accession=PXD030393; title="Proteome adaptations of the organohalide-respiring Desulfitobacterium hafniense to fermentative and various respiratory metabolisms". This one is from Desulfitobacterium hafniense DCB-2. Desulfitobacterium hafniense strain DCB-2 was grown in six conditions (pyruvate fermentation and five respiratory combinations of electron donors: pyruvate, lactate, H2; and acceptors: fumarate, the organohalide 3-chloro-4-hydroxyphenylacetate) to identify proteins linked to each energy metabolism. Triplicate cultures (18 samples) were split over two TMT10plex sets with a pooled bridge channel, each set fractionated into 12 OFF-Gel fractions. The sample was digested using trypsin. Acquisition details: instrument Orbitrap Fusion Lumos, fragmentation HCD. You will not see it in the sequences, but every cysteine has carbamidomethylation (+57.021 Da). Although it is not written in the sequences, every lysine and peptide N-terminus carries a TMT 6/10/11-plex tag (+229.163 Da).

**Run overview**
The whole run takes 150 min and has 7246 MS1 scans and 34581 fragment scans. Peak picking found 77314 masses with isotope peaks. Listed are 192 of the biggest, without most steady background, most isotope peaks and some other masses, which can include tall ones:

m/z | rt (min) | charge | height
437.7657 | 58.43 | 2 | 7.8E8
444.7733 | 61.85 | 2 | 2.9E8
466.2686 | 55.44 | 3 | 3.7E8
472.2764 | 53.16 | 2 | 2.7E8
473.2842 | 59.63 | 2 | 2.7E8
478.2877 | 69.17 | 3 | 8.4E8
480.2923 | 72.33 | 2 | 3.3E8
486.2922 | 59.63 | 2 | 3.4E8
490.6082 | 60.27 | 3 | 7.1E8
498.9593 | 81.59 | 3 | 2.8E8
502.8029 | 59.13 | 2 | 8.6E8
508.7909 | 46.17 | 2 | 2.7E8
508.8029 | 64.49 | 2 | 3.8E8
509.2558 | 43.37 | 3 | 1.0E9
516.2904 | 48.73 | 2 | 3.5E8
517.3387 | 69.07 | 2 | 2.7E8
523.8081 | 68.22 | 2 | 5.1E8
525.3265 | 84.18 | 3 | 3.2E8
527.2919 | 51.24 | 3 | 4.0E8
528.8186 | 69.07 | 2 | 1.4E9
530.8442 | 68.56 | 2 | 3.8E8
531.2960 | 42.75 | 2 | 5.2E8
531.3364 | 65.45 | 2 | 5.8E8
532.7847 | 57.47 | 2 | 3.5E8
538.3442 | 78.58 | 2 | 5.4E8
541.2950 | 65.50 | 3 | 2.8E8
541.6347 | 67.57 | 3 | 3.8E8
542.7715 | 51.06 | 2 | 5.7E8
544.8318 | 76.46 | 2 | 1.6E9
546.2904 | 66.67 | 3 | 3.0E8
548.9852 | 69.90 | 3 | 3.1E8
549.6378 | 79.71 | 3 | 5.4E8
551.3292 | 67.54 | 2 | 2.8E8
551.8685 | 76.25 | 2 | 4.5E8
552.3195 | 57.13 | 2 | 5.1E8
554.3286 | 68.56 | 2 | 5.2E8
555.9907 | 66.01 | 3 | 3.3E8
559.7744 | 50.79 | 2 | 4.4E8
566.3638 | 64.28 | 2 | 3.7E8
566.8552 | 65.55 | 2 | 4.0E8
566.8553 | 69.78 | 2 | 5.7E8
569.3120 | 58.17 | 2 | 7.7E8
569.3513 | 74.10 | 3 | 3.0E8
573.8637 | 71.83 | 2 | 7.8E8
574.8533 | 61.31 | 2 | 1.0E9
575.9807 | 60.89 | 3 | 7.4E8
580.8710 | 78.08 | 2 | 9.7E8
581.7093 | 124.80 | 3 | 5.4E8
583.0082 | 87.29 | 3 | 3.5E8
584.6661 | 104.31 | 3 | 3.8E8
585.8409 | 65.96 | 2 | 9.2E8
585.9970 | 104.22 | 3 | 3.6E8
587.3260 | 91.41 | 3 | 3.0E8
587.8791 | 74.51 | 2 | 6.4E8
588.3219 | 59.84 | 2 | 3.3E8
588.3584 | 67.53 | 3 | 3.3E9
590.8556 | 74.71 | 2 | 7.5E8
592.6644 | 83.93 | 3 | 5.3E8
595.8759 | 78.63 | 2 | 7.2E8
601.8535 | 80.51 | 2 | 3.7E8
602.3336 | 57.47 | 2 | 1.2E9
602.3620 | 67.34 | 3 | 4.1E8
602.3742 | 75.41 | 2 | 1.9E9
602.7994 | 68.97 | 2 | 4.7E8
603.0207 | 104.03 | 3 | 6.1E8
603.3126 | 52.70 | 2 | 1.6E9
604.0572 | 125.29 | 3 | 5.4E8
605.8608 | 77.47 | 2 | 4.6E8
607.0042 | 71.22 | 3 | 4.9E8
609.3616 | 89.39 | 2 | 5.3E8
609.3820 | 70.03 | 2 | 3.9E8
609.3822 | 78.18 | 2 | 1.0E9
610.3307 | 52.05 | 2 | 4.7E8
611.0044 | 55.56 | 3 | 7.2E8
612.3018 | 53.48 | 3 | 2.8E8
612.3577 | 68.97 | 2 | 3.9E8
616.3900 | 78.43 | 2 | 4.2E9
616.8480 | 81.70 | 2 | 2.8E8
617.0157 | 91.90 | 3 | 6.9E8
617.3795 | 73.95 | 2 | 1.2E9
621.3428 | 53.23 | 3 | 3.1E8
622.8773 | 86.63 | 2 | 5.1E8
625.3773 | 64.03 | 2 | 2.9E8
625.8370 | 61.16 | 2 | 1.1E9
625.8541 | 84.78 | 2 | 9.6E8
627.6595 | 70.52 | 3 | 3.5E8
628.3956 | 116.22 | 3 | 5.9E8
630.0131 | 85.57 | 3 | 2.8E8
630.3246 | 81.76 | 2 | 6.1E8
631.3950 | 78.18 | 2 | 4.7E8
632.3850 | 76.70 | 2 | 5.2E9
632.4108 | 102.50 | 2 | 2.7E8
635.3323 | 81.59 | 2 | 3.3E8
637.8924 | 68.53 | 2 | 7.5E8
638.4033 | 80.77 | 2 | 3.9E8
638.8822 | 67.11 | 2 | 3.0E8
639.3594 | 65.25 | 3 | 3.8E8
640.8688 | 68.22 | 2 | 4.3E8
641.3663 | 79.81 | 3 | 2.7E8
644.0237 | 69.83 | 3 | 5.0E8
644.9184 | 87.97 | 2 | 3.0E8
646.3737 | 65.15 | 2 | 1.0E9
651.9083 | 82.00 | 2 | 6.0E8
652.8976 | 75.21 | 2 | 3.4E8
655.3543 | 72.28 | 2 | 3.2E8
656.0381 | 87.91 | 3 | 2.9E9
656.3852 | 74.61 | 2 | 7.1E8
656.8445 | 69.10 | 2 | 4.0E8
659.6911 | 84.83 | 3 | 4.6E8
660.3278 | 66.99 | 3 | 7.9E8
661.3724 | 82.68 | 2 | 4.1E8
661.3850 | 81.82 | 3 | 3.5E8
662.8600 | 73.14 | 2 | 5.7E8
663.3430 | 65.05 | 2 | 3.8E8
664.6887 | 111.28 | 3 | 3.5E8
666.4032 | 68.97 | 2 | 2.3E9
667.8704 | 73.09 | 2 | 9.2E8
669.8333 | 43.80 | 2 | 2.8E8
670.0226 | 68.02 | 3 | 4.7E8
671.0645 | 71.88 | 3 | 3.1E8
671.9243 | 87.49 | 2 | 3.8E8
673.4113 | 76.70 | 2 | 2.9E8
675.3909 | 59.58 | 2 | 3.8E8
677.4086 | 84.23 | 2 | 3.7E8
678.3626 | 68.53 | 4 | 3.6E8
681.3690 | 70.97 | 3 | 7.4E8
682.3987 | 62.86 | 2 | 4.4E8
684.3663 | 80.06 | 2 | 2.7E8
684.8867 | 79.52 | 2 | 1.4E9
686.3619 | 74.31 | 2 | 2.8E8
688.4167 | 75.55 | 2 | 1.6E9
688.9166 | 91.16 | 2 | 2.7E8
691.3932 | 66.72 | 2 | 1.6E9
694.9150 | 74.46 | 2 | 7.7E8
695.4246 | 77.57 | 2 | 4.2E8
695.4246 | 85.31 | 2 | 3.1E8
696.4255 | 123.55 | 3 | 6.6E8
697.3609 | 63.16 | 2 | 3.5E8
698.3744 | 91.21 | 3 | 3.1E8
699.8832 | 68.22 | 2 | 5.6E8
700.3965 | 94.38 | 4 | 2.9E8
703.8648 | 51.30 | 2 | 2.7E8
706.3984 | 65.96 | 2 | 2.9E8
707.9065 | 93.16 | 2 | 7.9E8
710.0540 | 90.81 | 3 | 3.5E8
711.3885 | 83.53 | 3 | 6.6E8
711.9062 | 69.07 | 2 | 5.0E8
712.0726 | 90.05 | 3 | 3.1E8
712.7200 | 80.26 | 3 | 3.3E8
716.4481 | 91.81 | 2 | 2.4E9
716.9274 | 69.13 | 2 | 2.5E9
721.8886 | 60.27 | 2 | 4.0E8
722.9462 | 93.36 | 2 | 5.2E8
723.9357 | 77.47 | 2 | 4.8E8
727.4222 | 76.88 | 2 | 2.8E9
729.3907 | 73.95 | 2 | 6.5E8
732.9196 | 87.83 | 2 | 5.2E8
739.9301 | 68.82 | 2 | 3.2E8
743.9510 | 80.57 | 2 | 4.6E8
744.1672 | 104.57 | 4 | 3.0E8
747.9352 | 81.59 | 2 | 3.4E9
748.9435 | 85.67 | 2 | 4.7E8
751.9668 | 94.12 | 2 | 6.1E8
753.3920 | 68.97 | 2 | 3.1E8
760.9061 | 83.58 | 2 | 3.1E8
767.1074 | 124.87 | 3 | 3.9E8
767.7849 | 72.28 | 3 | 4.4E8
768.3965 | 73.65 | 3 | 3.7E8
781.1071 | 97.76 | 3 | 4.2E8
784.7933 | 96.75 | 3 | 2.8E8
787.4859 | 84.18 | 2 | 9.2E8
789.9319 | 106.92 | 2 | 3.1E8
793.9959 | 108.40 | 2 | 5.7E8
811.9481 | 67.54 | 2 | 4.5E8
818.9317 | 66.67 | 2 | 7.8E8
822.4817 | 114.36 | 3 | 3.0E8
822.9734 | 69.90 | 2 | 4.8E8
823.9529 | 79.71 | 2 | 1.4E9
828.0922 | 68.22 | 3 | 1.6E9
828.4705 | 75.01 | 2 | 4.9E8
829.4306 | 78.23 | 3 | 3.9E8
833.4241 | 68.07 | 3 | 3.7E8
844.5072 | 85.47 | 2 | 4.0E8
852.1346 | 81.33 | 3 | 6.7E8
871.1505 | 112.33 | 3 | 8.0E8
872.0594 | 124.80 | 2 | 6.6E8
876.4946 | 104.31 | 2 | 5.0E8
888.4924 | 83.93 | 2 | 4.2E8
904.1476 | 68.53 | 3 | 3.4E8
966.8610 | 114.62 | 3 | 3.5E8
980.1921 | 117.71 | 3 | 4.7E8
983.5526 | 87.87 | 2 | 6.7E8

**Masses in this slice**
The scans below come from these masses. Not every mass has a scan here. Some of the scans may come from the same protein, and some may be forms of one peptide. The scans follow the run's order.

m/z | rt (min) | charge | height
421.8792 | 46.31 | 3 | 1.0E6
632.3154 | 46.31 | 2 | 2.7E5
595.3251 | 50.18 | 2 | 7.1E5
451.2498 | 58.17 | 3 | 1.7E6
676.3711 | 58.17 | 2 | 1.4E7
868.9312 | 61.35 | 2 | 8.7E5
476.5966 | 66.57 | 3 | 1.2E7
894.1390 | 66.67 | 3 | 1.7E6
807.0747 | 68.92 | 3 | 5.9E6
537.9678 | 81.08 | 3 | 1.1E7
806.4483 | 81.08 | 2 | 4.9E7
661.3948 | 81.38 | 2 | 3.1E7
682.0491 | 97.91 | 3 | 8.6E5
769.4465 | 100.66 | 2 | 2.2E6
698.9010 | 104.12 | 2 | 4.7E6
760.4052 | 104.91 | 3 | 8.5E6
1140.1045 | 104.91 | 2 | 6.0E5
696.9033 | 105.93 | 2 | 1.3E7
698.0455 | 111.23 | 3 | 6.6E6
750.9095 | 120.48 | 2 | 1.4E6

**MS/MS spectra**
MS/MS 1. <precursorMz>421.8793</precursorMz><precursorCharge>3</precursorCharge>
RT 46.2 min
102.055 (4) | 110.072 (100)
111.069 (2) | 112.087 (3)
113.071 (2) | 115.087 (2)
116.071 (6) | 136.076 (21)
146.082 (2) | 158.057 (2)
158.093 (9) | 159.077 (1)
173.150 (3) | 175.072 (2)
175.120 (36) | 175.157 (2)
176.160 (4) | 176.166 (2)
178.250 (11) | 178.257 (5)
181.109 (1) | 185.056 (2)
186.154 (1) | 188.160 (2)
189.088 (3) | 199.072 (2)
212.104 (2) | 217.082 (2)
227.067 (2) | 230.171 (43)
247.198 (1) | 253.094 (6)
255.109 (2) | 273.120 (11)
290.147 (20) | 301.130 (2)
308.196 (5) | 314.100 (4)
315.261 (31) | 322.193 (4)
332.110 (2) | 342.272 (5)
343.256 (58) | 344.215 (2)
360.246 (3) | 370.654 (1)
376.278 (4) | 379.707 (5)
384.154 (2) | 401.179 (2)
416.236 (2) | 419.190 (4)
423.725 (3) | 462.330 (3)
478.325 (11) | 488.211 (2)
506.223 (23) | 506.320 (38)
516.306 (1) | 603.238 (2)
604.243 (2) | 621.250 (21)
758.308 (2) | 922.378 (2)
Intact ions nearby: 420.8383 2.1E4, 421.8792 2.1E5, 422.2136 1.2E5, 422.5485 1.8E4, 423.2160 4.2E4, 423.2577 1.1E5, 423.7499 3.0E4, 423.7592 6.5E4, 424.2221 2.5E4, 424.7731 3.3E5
First choice: IYHDSEDR
Estimated confidence: secure, 99%
Protein: RNA binding S1 domain protein (Dhaf_2903, B8FYK3)
Fragment matches: imm. E 102.055, imm. H 110.072, imm. R-NH3 112.087, imm. Y 136.076, y1-NH3 158.093, y1 175.120, SE-CO internal 189.088, SE-H2O internal 199.072, SE internal 217.082, intact tag 230.171, HD internal 253.094, y2-NH3 273.120, y2 290.147, YH internal 301.130, DSE-H2O internal 314.100, a1 315.261, b3 2+ 322.193, DSE internal 332.110, b1 343.256, y6-H2O 2+ 370.654, b4 2+ 379.707, y3-H2O 401.179, y3 419.190, a2 478.325, y4-H2O 488.211, y4 506.223, b2 506.320, y5-H2O 603.238, y5 621.250, y6 758.308

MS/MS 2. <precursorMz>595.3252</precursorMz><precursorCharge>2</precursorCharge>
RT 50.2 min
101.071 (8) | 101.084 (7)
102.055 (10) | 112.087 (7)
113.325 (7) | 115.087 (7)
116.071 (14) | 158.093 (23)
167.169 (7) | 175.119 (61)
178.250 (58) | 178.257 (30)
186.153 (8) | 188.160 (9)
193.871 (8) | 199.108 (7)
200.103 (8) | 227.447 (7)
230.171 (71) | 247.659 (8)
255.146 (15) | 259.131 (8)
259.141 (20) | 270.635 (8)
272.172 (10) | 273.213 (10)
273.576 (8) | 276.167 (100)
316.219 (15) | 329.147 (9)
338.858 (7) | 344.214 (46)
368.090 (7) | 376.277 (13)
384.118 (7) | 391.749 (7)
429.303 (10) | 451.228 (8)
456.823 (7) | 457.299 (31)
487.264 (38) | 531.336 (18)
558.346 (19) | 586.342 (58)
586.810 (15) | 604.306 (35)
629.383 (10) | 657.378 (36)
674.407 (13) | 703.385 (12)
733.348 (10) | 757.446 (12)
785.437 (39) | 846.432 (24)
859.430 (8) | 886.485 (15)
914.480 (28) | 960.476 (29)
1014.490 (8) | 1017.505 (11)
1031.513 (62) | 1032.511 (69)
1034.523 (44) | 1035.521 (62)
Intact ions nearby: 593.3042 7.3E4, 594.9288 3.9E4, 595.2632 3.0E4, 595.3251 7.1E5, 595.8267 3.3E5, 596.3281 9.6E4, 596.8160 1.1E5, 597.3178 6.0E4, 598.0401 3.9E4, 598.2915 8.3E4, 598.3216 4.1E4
First choice: NLQ[Deamidated]AQETR
Estimated confidence: secure, 99%
Protein: DUF4349 domain-containing protein (Dhaf_2837, B8FXE2)
Fragment matches: imm. Q 101.071, imm. E 102.055, imm. R-NH3 112.087, y1-NH3 158.093, y1 175.119, AQ internal 200.103, intact tag 230.171, y2-NH3 259.141, y2 276.167, a1 316.219, Q[Deamidated]AQ internal 329.147, b1 344.214, a2 429.303, b2 457.299, a3 558.346, b3 586.342, precursor-NH3 2+ 586.810, y5 604.306, a4 629.383, b4 657.378, y6 733.348, a5 757.446, b5 785.437, y7 846.432, a6 886.485, b6 914.480

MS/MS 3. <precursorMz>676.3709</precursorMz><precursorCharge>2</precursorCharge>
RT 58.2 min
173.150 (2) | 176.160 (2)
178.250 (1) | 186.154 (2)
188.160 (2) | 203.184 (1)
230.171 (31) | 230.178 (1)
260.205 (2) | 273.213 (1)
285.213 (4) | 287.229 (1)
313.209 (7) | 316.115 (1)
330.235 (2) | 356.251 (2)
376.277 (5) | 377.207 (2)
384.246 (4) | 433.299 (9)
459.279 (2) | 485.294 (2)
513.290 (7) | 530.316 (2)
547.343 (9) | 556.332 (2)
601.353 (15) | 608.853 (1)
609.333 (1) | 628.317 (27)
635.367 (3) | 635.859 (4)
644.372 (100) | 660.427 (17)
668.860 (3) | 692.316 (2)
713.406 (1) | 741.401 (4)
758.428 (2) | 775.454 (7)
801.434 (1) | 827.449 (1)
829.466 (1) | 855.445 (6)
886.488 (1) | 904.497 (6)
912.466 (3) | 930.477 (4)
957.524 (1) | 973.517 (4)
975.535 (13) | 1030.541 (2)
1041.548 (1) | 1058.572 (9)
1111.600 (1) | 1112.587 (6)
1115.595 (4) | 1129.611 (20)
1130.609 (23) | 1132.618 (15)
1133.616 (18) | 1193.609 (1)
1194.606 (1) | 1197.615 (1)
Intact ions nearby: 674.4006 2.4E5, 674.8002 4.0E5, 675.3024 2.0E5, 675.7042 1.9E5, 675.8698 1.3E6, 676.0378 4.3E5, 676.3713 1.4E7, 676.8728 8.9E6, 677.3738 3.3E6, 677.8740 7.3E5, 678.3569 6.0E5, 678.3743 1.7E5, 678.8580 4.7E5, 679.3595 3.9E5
First choice: M[Oxidation]AEDLNGK
Estimated confidence: secure, 99%
Protein: RNP-1 like RNA-binding protein (Dhaf_4331, B8FUR6)
Fragment matches: intact tag 230.171, y1 376.277, b1 377.207, b2-CH4SO 384.246, y2 433.299, b3-CH4SO 513.290, y3-NH3 530.316, y3 547.343, b4-CH4SO 628.317, precursor-CH4SO 2+ 644.372, y4 660.427, b4 692.316, b5-CH4SO 741.401, y5-NH3 758.428, y5 775.454, b6-CH4SO 855.445, y6-H2O 886.488, y6 904.497, b7-CH4SO 912.466, y7-H2O 957.524, y7 975.535

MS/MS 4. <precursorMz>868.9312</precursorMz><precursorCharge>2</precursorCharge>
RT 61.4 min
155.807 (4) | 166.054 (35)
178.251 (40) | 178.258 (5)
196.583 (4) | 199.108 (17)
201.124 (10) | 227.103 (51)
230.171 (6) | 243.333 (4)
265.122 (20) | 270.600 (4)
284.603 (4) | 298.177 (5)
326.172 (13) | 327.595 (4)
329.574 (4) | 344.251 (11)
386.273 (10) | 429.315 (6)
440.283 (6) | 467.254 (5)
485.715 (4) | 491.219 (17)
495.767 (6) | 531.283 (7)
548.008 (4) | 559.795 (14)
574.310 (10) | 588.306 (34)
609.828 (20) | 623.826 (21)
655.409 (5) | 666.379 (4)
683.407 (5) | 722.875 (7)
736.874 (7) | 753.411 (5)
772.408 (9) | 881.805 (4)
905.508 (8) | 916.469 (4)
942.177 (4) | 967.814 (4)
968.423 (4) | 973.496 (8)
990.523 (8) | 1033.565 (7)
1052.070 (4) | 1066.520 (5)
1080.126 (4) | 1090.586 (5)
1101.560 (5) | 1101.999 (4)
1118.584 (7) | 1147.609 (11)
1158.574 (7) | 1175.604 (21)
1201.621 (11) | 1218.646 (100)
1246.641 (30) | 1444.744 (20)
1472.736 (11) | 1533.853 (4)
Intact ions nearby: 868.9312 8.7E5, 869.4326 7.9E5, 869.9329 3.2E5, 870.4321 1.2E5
First choice: RAPESYGAGGAPEVM[Oxidation]
Estimated confidence: secure, 99%
Protein: DUF4349 domain-containing protein (Dhaf_2837, B8FXE2)
Fragment matches: y1 166.054, y2-CH4SO 201.124, intact tag 230.171, y2 265.122, PEV internal 326.172, b1 386.273, a2 429.315, b2-NH3 440.283, y4 491.219, b7 2+ 495.767, b8 2+ 531.283, b9 2+ 559.795, b10 2+ 588.306, b11 2+ 623.826, a4 655.409, b4-NH3 666.379, b4 683.407, b13 2+ 736.874, b5-NH3 753.411, b6-NH3 916.469, b7-NH3 973.496, b7 990.523, a9 1090.586, b9-NH3 1101.560, b9 1118.584, a10 1147.609, b10-NH3 1158.574, b10 1175.604, a11 1218.646, b11 1246.641, a13 1444.744, b13 1472.736

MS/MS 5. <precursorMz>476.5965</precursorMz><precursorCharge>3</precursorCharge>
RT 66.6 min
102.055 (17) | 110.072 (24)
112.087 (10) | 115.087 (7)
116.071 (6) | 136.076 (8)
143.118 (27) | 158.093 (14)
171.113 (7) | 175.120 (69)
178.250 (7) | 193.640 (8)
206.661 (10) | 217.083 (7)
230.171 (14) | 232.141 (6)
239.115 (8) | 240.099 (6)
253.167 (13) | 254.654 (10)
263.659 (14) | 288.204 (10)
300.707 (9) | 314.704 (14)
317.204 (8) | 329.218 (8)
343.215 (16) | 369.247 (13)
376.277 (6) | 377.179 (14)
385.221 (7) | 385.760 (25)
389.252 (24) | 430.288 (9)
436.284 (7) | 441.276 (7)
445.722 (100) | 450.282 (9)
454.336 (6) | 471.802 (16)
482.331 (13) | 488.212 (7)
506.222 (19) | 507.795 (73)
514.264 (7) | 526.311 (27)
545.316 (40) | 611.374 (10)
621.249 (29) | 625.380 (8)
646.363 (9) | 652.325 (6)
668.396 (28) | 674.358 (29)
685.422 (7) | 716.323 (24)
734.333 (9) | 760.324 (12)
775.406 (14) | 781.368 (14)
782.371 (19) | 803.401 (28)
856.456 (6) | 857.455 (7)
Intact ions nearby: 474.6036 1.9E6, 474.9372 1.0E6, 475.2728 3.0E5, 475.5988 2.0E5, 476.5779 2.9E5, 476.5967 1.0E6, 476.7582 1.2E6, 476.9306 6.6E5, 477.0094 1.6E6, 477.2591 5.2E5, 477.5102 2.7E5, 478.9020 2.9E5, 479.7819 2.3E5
First choice: SLDEEVHTLR
Estimated confidence: secure, 99%
Protein: Nucleotidase (Dhaf_0800, B8FWX7)
Fragment matches: imm. E 102.055, imm. H 110.072, imm. R-NH3 112.087, y1-NH3 158.093, y1 175.120, intact tag 230.171, y4-H2O 2+ 254.654, y4 2+ 263.659, y2 288.204, b1 317.204, y3 389.252, b2 430.288, y4 526.311, b3 545.316, y5 625.380, a4 646.363, b4 674.358, a5 775.406, b5 803.401

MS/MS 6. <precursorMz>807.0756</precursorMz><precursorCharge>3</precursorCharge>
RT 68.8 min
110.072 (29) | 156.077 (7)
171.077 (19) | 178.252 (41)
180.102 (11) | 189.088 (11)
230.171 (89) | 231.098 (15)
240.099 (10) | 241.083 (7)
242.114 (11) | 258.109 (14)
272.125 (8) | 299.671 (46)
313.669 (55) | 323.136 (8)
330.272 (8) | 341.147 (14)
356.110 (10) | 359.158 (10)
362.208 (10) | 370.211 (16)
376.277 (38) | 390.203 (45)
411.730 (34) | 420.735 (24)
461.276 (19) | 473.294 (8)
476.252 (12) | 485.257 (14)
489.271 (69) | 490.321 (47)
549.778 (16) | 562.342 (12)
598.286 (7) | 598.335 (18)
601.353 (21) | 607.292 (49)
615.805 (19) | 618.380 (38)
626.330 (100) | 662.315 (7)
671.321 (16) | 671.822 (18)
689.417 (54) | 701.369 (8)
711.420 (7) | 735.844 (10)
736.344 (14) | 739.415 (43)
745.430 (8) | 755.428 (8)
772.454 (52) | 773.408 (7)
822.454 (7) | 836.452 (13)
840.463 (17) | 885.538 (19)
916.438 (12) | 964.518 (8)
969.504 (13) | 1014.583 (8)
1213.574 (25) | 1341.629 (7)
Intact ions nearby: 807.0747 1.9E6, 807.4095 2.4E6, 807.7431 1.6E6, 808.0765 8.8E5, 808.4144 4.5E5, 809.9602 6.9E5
First choice: CVHLTEEDQEIM[Oxidation]AQNK
Estimated confidence: secure, 99%
Protein: 5-methylthioadenosine/S-adenosylhomocysteine deaminase (mtaD, B8FRL9)
Fragment matches: imm. H 110.072, intact tag 230.171, TE internal 231.098, QE-H2O internal 240.099, QE internal 258.109, b3 2+ 313.669, a1 362.208, b4 2+ 370.211, y1 376.277, b1 390.203, b5-H2O 2+ 411.730, b5 2+ 420.735, a2 461.276, y2-NH3 473.294, b6-H2O 2+ 476.252, b6 2+ 485.257, b2 489.271, y2 490.321, b7 2+ 549.778, b8-H2O 2+ 598.286, a3 598.335, y3-NH3 601.353, b8 2+ 607.292, y3 618.380, b3 626.330, b9-H2O 2+ 662.315, b9 2+ 671.321, b9 2+ isotope 671.822, y4 689.417, a4 711.420, b10 2+ 735.844, b10 2+ isotope 736.344, b4 739.415, y5-CH4SO 772.454, b5-H2O 822.454, y5 836.452, b5 840.463, y6-CH4SO 885.538, b6 969.504, y7-CH4SO 1014.583, b8 1213.574, b9 1341.629

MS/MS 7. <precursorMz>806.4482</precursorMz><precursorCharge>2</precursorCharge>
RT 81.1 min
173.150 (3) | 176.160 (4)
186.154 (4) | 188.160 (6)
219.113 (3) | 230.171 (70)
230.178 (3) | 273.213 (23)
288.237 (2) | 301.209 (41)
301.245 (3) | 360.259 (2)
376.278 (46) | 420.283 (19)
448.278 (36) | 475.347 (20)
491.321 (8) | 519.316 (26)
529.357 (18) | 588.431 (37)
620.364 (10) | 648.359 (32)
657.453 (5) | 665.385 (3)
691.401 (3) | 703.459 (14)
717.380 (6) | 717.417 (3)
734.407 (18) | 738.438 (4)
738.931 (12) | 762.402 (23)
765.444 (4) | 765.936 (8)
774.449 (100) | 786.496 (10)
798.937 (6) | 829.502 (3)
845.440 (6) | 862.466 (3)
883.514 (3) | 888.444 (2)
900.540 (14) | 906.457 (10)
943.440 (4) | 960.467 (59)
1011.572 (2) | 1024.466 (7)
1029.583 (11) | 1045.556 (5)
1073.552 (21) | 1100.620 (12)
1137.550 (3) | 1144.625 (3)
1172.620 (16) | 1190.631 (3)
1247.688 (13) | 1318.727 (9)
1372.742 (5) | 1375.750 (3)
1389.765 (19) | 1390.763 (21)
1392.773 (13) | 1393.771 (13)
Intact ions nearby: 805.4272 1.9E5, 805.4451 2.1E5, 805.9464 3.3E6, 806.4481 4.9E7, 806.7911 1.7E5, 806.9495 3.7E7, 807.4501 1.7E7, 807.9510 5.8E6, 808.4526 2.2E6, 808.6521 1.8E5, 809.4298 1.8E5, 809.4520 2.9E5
First choice: AFAENM[Oxidation]DLVK
Estimated confidence: secure, 99%
Protein: 5-methylthioadenosine/S-adenosylhomocysteine deaminase (mtaD, B8FRL9)
Fragment matches: intact tag 230.171, a1 273.213, b1 301.209, y1 376.278, a2 420.283, b2 448.278, y2 475.347, a3 491.321, b3 519.316, y3 588.431, a4 620.364, b4 648.359, y4 703.459, a5 734.407, b5 762.402, precursor-CH4SO 2+ 774.449, y5-CH4SO 786.496, b6-CH4SO 845.440, y6-CH4SO 900.540, b7-CH4SO 960.467, b7 1024.466, y7-CH4SO 1029.583, b8-CH4SO 1073.552, y8-CH4SO 1100.620, b8 1137.550, b9-CH4SO 1172.620, y9-CH4SO 1247.688

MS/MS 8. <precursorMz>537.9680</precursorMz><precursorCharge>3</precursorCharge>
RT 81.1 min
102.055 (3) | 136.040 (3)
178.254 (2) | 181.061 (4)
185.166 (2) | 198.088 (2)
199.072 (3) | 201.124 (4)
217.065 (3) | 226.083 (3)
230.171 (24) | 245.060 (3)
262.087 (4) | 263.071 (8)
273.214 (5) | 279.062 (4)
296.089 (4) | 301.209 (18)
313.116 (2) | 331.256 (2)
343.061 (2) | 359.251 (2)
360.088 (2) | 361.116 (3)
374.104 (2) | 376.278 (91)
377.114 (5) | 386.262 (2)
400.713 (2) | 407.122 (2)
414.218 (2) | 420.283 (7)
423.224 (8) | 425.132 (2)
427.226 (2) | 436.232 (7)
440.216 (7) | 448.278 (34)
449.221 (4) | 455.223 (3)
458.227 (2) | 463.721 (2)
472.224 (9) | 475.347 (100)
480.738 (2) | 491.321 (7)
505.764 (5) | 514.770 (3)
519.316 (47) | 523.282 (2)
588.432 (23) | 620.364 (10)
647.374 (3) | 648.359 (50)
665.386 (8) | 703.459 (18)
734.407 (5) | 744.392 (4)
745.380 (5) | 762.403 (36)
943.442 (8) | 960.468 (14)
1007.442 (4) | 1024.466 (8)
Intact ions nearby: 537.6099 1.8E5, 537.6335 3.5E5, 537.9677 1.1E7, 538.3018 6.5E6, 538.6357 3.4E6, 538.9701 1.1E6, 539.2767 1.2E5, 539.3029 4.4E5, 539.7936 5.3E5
The same neutral mass as scan 7, at another charge and at about the same time. The peaks in common include scan 7's b3, b4, b5, b7, y1, y2, y3 and y4.
First choice: AFAENM[Oxidation]DLVK
Estimated confidence: secure, 99%
Protein: 5-methylthioadenosine/S-adenosylhomocysteine deaminase (mtaD, B8FRL9)
Fragment matches: imm. E 102.055, intact tag 230.171, NM[Oxidation] internal 262.087, M[Oxidation]D internal 263.071, a1 273.214, b1 301.209, y1-NH3 359.251, y1 376.278, NM[Oxidation]D internal 377.114, a2 420.283, b2 448.278, y2 475.347, a3 491.321, b3 519.316, y3 588.432, a4 620.364, b4 648.359, y4 703.459, a5 734.407, b5-H2O 744.392, b5-NH3 745.380, b5 762.403, b7-CH4SO 960.468, b7-NH3 1007.442, b7 1024.466

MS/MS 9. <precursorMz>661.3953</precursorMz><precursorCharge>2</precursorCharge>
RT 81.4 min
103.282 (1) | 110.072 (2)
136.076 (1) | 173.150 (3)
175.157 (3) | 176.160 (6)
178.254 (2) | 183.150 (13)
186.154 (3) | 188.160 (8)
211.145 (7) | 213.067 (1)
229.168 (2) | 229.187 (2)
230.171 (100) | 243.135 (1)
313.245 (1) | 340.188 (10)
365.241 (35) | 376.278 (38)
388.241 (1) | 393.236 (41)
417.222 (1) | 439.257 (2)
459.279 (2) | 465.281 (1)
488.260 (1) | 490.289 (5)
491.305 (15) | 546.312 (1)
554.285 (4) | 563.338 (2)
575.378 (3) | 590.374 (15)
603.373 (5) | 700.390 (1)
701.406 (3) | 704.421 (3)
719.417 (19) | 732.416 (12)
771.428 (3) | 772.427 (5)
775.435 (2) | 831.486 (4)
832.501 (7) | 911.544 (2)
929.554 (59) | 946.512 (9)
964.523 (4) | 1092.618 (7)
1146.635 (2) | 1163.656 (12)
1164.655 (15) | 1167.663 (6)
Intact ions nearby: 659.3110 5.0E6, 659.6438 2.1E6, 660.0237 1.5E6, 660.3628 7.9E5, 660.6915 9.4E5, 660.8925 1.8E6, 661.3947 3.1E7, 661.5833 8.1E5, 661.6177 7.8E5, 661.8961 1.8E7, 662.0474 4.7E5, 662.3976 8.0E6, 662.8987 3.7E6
First choice: YPIEVDK
Estimated confidence: secure, 99%
Protein: RNA binding S1 domain protein (Dhaf_2903, B8FYK3)
Fragment matches: imm. Y 136.076, PI-CO internal 183.150, PI internal 211.145, intact tag 230.171, IE internal 243.135, PIE internal 340.188, a1 365.241, y1 376.278, b1 393.236, PIEV internal 439.257, y6 2+ 465.281, b2 490.289, y2 491.305, PIEVD internal 554.285, a3 575.378, y3 590.374, b3 603.373, y4-H2O 701.406, a4 704.421, y4 719.417, b4 732.416, b5 831.486, y5 832.501, y6-H2O 911.544, y6 929.554, b6 946.512

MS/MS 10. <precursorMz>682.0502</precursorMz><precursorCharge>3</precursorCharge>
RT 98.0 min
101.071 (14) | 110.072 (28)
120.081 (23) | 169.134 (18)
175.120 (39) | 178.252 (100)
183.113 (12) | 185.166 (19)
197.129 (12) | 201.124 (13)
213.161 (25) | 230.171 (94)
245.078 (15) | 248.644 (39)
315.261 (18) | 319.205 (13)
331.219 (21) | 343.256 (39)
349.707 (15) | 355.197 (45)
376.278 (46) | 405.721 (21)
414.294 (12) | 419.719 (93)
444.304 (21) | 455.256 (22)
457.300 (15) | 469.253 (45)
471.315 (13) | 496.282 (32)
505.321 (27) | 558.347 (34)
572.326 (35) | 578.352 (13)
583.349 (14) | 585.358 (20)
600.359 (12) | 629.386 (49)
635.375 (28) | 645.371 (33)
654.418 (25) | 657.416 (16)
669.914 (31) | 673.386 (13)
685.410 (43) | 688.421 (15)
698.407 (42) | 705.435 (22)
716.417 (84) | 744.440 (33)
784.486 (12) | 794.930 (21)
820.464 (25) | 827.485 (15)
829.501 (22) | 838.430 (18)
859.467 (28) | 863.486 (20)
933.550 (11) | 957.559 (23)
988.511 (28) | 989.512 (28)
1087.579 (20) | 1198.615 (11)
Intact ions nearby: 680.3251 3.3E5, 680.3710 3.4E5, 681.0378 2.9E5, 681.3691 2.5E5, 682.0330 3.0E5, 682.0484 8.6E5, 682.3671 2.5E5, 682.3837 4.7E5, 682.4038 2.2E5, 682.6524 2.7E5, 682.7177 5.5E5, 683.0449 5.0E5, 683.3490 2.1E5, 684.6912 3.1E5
First choice: TLNASIQVEDVSQALAR
Estimated confidence: secure, 99%
Protein: DUF4349 domain-containing protein (Dhaf_2837, B8FXE2)
Fragment matches: imm. Q 101.071, y1 175.120, intact tag 230.171, b1 331.219, b2 444.304, b3 558.347, b4 629.386, y6 645.371, a5 688.421, b5-H2O 698.407, b5 716.417, y7 744.440, b6 829.501, y8 859.467, b7 957.559, y9 988.511, y9 isotope 989.512, y10 1087.579, y11-NH3 1198.615

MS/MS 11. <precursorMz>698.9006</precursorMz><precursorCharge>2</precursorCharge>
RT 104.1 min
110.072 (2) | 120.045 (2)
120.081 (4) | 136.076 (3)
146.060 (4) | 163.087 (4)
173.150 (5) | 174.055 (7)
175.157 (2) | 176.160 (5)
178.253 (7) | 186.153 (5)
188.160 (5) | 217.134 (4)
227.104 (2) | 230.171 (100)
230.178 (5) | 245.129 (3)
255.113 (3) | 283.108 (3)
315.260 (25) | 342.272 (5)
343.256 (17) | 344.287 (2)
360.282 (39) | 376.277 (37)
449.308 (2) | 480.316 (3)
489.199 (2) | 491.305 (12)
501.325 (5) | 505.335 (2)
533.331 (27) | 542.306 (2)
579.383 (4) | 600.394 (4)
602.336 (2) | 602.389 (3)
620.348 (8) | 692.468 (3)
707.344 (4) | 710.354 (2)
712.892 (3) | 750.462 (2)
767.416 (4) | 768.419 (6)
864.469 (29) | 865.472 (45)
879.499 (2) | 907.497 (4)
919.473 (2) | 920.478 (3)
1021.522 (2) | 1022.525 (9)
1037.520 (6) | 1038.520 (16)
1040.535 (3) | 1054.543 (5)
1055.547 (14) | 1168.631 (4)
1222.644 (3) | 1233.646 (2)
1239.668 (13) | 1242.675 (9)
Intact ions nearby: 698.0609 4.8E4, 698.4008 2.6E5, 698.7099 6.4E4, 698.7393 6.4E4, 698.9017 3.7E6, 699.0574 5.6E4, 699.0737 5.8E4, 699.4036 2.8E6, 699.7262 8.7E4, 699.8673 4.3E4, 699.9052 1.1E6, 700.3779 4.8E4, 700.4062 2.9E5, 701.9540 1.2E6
First choice: IW[Trp->Kynurenin]PFEDK
Estimated confidence: probable, 90%
Protein: 5-methylthioadenosine/S-adenosylhomocysteine deaminase (mtaD, B8FRL9)
Fragment matches: imm. F 120.081, intact tag 230.171, a1 315.260, b1 343.256, y1 376.277, PFED internal 489.199, y2 491.305, a2 505.335, b2 533.331, y3-H2O 602.336, a3 602.389, y3 620.348, y4 767.416, y5 864.469, b6 1021.522, y6-NH3 1037.520, y6 1054.543

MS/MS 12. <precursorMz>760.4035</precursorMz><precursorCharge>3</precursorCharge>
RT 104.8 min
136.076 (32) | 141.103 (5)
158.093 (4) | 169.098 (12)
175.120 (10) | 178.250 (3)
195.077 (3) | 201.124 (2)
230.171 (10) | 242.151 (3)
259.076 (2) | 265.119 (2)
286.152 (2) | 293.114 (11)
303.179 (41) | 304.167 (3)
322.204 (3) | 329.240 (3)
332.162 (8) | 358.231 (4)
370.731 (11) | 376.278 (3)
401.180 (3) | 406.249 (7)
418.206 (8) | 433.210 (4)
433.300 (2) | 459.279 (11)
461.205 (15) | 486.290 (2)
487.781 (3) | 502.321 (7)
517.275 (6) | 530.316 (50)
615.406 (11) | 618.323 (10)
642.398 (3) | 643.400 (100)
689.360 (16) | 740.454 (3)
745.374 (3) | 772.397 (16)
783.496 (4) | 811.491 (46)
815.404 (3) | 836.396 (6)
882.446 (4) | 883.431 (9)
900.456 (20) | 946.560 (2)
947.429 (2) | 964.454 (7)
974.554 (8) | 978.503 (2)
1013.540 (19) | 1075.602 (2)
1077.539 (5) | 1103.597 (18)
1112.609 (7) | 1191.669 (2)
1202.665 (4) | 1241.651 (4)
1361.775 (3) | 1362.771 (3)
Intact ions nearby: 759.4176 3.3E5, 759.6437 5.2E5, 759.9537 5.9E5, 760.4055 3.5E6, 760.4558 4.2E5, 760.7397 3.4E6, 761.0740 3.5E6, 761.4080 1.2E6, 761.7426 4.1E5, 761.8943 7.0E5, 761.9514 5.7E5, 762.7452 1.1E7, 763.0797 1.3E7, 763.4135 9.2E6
First choice: GATALPAYEVLQM[Oxidation]ATVDGAR
Estimated confidence: secure, 99%
Protein: 5-methylthioadenosine/S-adenosylhomocysteine deaminase (mtaD, B8FRL9)
Fragment matches: imm. Y 136.076, PA-CO internal 141.103, y1-NH3 158.093, PA internal 169.098, y1 175.120, TV internal 201.124, intact tag 230.171, LQ internal 242.151, YE-CO internal 265.119, y3-NH3 286.152, YE internal 293.114, y3 303.179, PAY internal 332.162, b2 358.231, y4-NH3 401.180, y4 418.206, b3 459.279, PAYE internal 461.205, a4 502.321, y5 517.275, b4 530.316, a5 615.406, y6 618.323, b5 643.400, y7 689.360, b6 740.454, y8-CH4SO 772.397, a7 783.496, b7 811.491, y8 836.396, y9-CH4SO 900.456, a8 946.560, y9-NH3 947.429, y9 964.454, b8 974.554, y10-CH4SO 1013.540, a9 1075.602, y10 1077.539, b9 1103.597, y11-CH4SO 1112.609, b10 1202.665, y12-CH4SO 1241.651

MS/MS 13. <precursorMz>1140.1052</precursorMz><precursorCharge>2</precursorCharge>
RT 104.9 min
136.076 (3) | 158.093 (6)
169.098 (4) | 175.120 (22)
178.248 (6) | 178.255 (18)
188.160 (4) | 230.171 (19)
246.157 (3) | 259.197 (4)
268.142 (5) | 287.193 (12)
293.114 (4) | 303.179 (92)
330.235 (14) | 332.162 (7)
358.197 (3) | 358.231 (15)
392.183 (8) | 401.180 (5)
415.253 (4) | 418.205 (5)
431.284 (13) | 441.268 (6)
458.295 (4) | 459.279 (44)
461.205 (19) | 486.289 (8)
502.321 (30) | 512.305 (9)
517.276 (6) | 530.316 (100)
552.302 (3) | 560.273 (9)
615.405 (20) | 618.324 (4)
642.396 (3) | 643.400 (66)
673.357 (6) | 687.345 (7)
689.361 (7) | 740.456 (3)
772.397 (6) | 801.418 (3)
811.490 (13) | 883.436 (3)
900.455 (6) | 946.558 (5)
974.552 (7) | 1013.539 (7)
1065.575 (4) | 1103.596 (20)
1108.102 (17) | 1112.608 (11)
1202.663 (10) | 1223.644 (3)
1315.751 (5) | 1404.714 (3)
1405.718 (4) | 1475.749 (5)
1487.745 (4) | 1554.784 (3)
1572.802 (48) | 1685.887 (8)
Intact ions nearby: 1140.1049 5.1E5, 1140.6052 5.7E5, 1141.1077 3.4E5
The same neutral mass as scan 12, in a different charge state and at about the same time. Shared peaks include that scan's b9, b10, y1, y3, y4, y5, y6 and y7.
First choice: GATALPAYEVLQM[Oxidation]ATVDGAR
Estimated confidence: secure, 99%
Protein: 5-methylthioadenosine/S-adenosylhomocysteine deaminase (mtaD, B8FRL9)
Fragment matches: imm. Y 136.076, y1-NH3 158.093, PA internal 169.098, y1 175.120, intact tag 230.171, y2 246.157, a1 259.197, b1 287.193, YE internal 293.114, y3 303.179, a2 330.235, PAY internal 332.162, b2 358.231, YEV internal 392.183, y4-NH3 401.180, y4 418.205, a3 431.284, b3-H2O 441.268, b3 459.279, PAYE internal 461.205, a4 502.321, b4-H2O 512.305, y5 517.276, b4 530.316, PAYEV internal 560.273, a5 615.405, y6 618.324, b5 643.400, PAYEVL internal 673.357, y7 689.361, b6 740.456, y8-CH4SO 772.397, b7 811.490, y9-CH4SO 900.455, a8 946.558, b8 974.552, y10-CH4SO 1013.539, b9 1103.596, precursor-CH4SO 2+ 1108.102, y11-CH4SO 1112.608, b10 1202.663, b11 1315.751, y13-CH4SO 1404.714, y13-CH4SO isotope 1405.718, y14-CH4SO 1475.749, y15-CH4SO 1572.802, y16-CH4SO 1685.887

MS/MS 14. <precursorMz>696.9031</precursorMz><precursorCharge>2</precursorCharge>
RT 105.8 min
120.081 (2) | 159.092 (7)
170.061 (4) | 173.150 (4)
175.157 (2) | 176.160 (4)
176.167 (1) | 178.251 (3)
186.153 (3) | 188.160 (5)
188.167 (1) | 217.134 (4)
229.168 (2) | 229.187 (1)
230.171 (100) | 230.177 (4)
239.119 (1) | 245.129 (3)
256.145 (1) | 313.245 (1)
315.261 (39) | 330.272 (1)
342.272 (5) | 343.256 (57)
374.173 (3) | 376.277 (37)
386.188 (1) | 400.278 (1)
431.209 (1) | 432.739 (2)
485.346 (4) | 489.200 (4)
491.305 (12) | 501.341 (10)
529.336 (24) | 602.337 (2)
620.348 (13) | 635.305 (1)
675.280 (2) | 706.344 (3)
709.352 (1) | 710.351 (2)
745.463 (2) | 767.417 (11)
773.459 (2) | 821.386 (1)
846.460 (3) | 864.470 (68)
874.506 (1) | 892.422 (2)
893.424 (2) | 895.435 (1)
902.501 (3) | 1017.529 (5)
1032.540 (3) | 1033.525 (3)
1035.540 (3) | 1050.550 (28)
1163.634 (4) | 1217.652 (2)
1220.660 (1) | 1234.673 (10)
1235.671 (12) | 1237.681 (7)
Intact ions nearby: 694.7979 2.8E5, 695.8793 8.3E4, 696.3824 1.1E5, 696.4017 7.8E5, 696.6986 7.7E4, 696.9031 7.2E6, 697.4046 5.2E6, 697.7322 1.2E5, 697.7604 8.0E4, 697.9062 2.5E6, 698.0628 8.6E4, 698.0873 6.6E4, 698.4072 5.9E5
Compared with scan 11, this peptide measures about 4.00 Da lighter. Shared peaks include scan 11's b1, y1, y2, y3, y4 and y5. Moved by the same mass: that scan's b2 to 529.336, b6 to 1017.529, y6 to 1050.550.
First choice: IWPFEDK
Estimated confidence: secure, 99%
Protein: 5-methylthioadenosine/S-adenosylhomocysteine deaminase (mtaD, B8FRL9)
Fragment matches: imm. F 120.081, imm. W 159.092, PF-CO internal 217.134, intact tag 230.171, PF internal 245.129, a1 315.261, b1 343.256, PFE internal 374.173, y1 376.277, WPF internal 431.209, y5 2+ 432.739, PFED internal 489.200, y2 491.305, a2 501.341, b2 529.336, y3-H2O 602.337, y3 620.348, a4 745.463, y4 767.417, b4 773.459, y5-H2O 846.460, y5 864.470, a5 874.506, b5 902.501, b6 1017.529, y6-H2O 1032.540, y6-NH3 1033.525, y6 1050.550

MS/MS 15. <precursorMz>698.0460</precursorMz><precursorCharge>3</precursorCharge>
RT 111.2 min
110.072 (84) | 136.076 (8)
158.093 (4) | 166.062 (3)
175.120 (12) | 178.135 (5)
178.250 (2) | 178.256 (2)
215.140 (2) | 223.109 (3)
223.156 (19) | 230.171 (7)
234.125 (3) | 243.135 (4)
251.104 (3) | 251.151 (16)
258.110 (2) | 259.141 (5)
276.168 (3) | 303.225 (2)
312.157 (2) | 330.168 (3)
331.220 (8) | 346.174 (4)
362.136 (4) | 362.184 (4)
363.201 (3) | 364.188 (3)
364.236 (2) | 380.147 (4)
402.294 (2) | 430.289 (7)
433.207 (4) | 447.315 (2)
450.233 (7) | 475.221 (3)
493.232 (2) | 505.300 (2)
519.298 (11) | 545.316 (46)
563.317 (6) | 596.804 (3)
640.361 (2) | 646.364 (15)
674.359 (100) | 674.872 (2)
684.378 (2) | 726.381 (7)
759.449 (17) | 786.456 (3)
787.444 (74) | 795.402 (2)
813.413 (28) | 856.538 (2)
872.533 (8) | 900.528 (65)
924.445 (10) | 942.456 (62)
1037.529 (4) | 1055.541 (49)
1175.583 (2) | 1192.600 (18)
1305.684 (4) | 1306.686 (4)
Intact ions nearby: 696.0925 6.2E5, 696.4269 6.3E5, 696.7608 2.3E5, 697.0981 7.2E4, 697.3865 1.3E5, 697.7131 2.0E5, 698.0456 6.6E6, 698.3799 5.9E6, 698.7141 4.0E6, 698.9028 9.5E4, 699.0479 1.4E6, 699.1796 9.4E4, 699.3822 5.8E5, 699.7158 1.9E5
First choice: TVDEILHIESYLSSTR
Estimated confidence: secure, 99%
Protein: DUF4349 domain-containing protein (Dhaf_2837, B8FXE2)
Fragment matches: imm. H 110.072, imm. Y 136.076, y1-NH3 158.093, y1 175.120, EI-CO internal 215.140, SY-CO internal 223.109, LH-CO internal 223.156, intact tag 230.171, EI internal 243.135, SY internal 251.104, LH internal 251.151, y2-NH3 259.141, y2 276.168, a1 303.225, IES-H2O internal 312.157, IES internal 330.168, b1 331.220, y3-NH3 346.174, ESY-H2O internal 362.136, y3 363.201, SYL internal 364.188, ILH internal 364.236, ESY internal 380.147, a2 402.294, b2 430.289, y4-NH3 433.207, y4 450.233, IESY internal 493.232, b7 2+ 519.298, b3 545.316, y5 563.317, y10 2+ 596.804, b9 2+ 640.361, a4 646.364, b4 674.359, b10-H2O 2+ 674.872, y6 726.381, a5 759.449, b5 787.444, y7-H2O 795.402, y7 813.413, a6 872.533, b6 900.528, y8-H2O 924.445, y8 942.456, y9-H2O 1037.529, y9 1055.541, y10-NH3 1175.583, y10 1192.600, y11 1305.684, y11 isotope 1306.686

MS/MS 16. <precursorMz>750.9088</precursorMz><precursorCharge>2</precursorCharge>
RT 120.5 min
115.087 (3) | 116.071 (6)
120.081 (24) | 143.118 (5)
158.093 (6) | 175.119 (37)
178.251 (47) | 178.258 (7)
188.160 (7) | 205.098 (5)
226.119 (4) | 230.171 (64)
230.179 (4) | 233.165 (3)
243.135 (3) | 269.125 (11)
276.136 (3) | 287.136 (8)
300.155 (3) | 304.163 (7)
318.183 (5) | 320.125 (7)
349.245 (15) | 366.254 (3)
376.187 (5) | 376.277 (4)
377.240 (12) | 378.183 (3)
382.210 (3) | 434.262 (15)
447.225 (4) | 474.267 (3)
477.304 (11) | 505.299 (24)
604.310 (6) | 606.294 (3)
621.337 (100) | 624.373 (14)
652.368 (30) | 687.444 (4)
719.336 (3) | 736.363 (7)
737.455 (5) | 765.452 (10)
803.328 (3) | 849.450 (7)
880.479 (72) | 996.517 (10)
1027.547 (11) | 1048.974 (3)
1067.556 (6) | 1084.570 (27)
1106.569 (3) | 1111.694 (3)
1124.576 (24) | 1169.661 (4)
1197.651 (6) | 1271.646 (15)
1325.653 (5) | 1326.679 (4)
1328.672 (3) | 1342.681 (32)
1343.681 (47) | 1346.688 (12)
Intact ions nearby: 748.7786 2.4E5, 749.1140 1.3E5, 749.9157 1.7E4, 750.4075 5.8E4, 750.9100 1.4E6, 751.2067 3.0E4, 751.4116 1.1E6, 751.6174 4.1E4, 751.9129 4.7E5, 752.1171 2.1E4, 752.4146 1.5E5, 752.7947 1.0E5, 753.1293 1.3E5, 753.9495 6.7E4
First choice: FGAFLDFGLER
Estimated confidence: secure, 99%
Protein: RNA binding S1 domain protein (Dhaf_2903, B8FYK3)
Fragment matches: imm. F 120.081, y1-NH3 158.093, y1 175.119, FG internal 205.098, intact tag 230.171, LE internal 243.135, GAF internal 276.136, y2-NH3 287.136, GLE internal 300.155, y2 304.163, FGL internal 318.183, DFG internal 320.125, a1 349.245, FLD internal 376.187, b1 377.240, b2 434.262, AFLD internal 447.225, y4 474.267, a3 477.304, b3 505.299, y5-NH3 604.310, y5 621.337, a4 624.373, b4 652.368, y6-NH3 719.336, y6 736.363, a5 737.455, b5 765.452, y7 849.450, b6 880.479, y8 996.517, b7 1027.547, y9 1067.556, b8 1084.570, y10-H2O 1106.569, y10 1124.576, a9 1169.661, b9 1197.651

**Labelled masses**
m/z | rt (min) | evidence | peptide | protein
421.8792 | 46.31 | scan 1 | IYHDSEDR | RNA binding S1 domain protein (B8FYK3)
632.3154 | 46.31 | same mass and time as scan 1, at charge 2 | IYHDSEDR | RNA binding S1 domain protein (B8FYK3)
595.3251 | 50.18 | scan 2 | NLQ[Deamidated]AQETR | DUF4349 domain-containing protein (B8FXE2)
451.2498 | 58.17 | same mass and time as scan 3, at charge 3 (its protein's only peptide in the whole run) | M[Oxidation]AEDLNGK | RNP-1 like RNA-binding protein (B8FUR6) (rests on one peptide)
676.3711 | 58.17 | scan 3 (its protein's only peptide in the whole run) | M[Oxidation]AEDLNGK | RNP-1 like RNA-binding protein (B8FUR6) (rests on one peptide)
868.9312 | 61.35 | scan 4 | RAPESYGAGGAPEVM[Oxidation] | DUF4349 domain-containing protein (B8FXE2)
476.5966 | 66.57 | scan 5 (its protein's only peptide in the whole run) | SLDEEVHTLR | Nucleotidase (B8FWX7) (rests on one peptide)
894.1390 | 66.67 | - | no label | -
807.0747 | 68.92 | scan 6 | CVHLTEEDQEIM[Oxidation]AQNK | mtaD
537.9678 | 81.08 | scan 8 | AFAENM[Oxidation]DLVK | mtaD
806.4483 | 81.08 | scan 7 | AFAENM[Oxidation]DLVK | mtaD
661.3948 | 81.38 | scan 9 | YPIEVDK | RNA binding S1 domain protein (B8FYK3)
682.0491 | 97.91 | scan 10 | TLNASIQVEDVSQALAR | DUF4349 domain-containing protein (B8FXE2)
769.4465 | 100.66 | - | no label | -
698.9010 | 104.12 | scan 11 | IW[Trp->Kynurenin]PFEDK | mtaD
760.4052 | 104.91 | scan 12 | GATALPAYEVLQM[Oxidation]ATVDGAR | mtaD
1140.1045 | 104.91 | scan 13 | GATALPAYEVLQM[Oxidation]ATVDGAR | mtaD
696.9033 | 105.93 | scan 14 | IWPFEDK | mtaD
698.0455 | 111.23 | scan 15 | TVDEILHIESYLSSTR | DUF4349 domain-containing protein (B8FXE2)
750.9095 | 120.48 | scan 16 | FGAFLDFGLER | RNA binding S1 domain protein (B8FYK3)

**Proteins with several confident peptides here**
- Scans 1, 9 and 16: 3 peptides of RNA binding S1 domain protein (Dhaf_2903, B8FYK3). These scans cover residues 54-61, 87-97 and 108-114 of its 278 residues.
- Scans 2, 4, 10 and 15: 4 peptides of DUF4349 domain-containing protein (Dhaf_2837, B8FXE2). These scans cover residues 153-167, 218-234, 307-314 and 324-339 of its 439 residues.
- Scans 6, 7, 8, 11, 12, 13 and 14: 4 peptides of 5-methylthioadenosine/S-adenosylhomocysteine deaminase (mtaD, B8FRL9). These scans cover residues 91-97, 159-168, 250-265 and 326-345 of its 431 residues.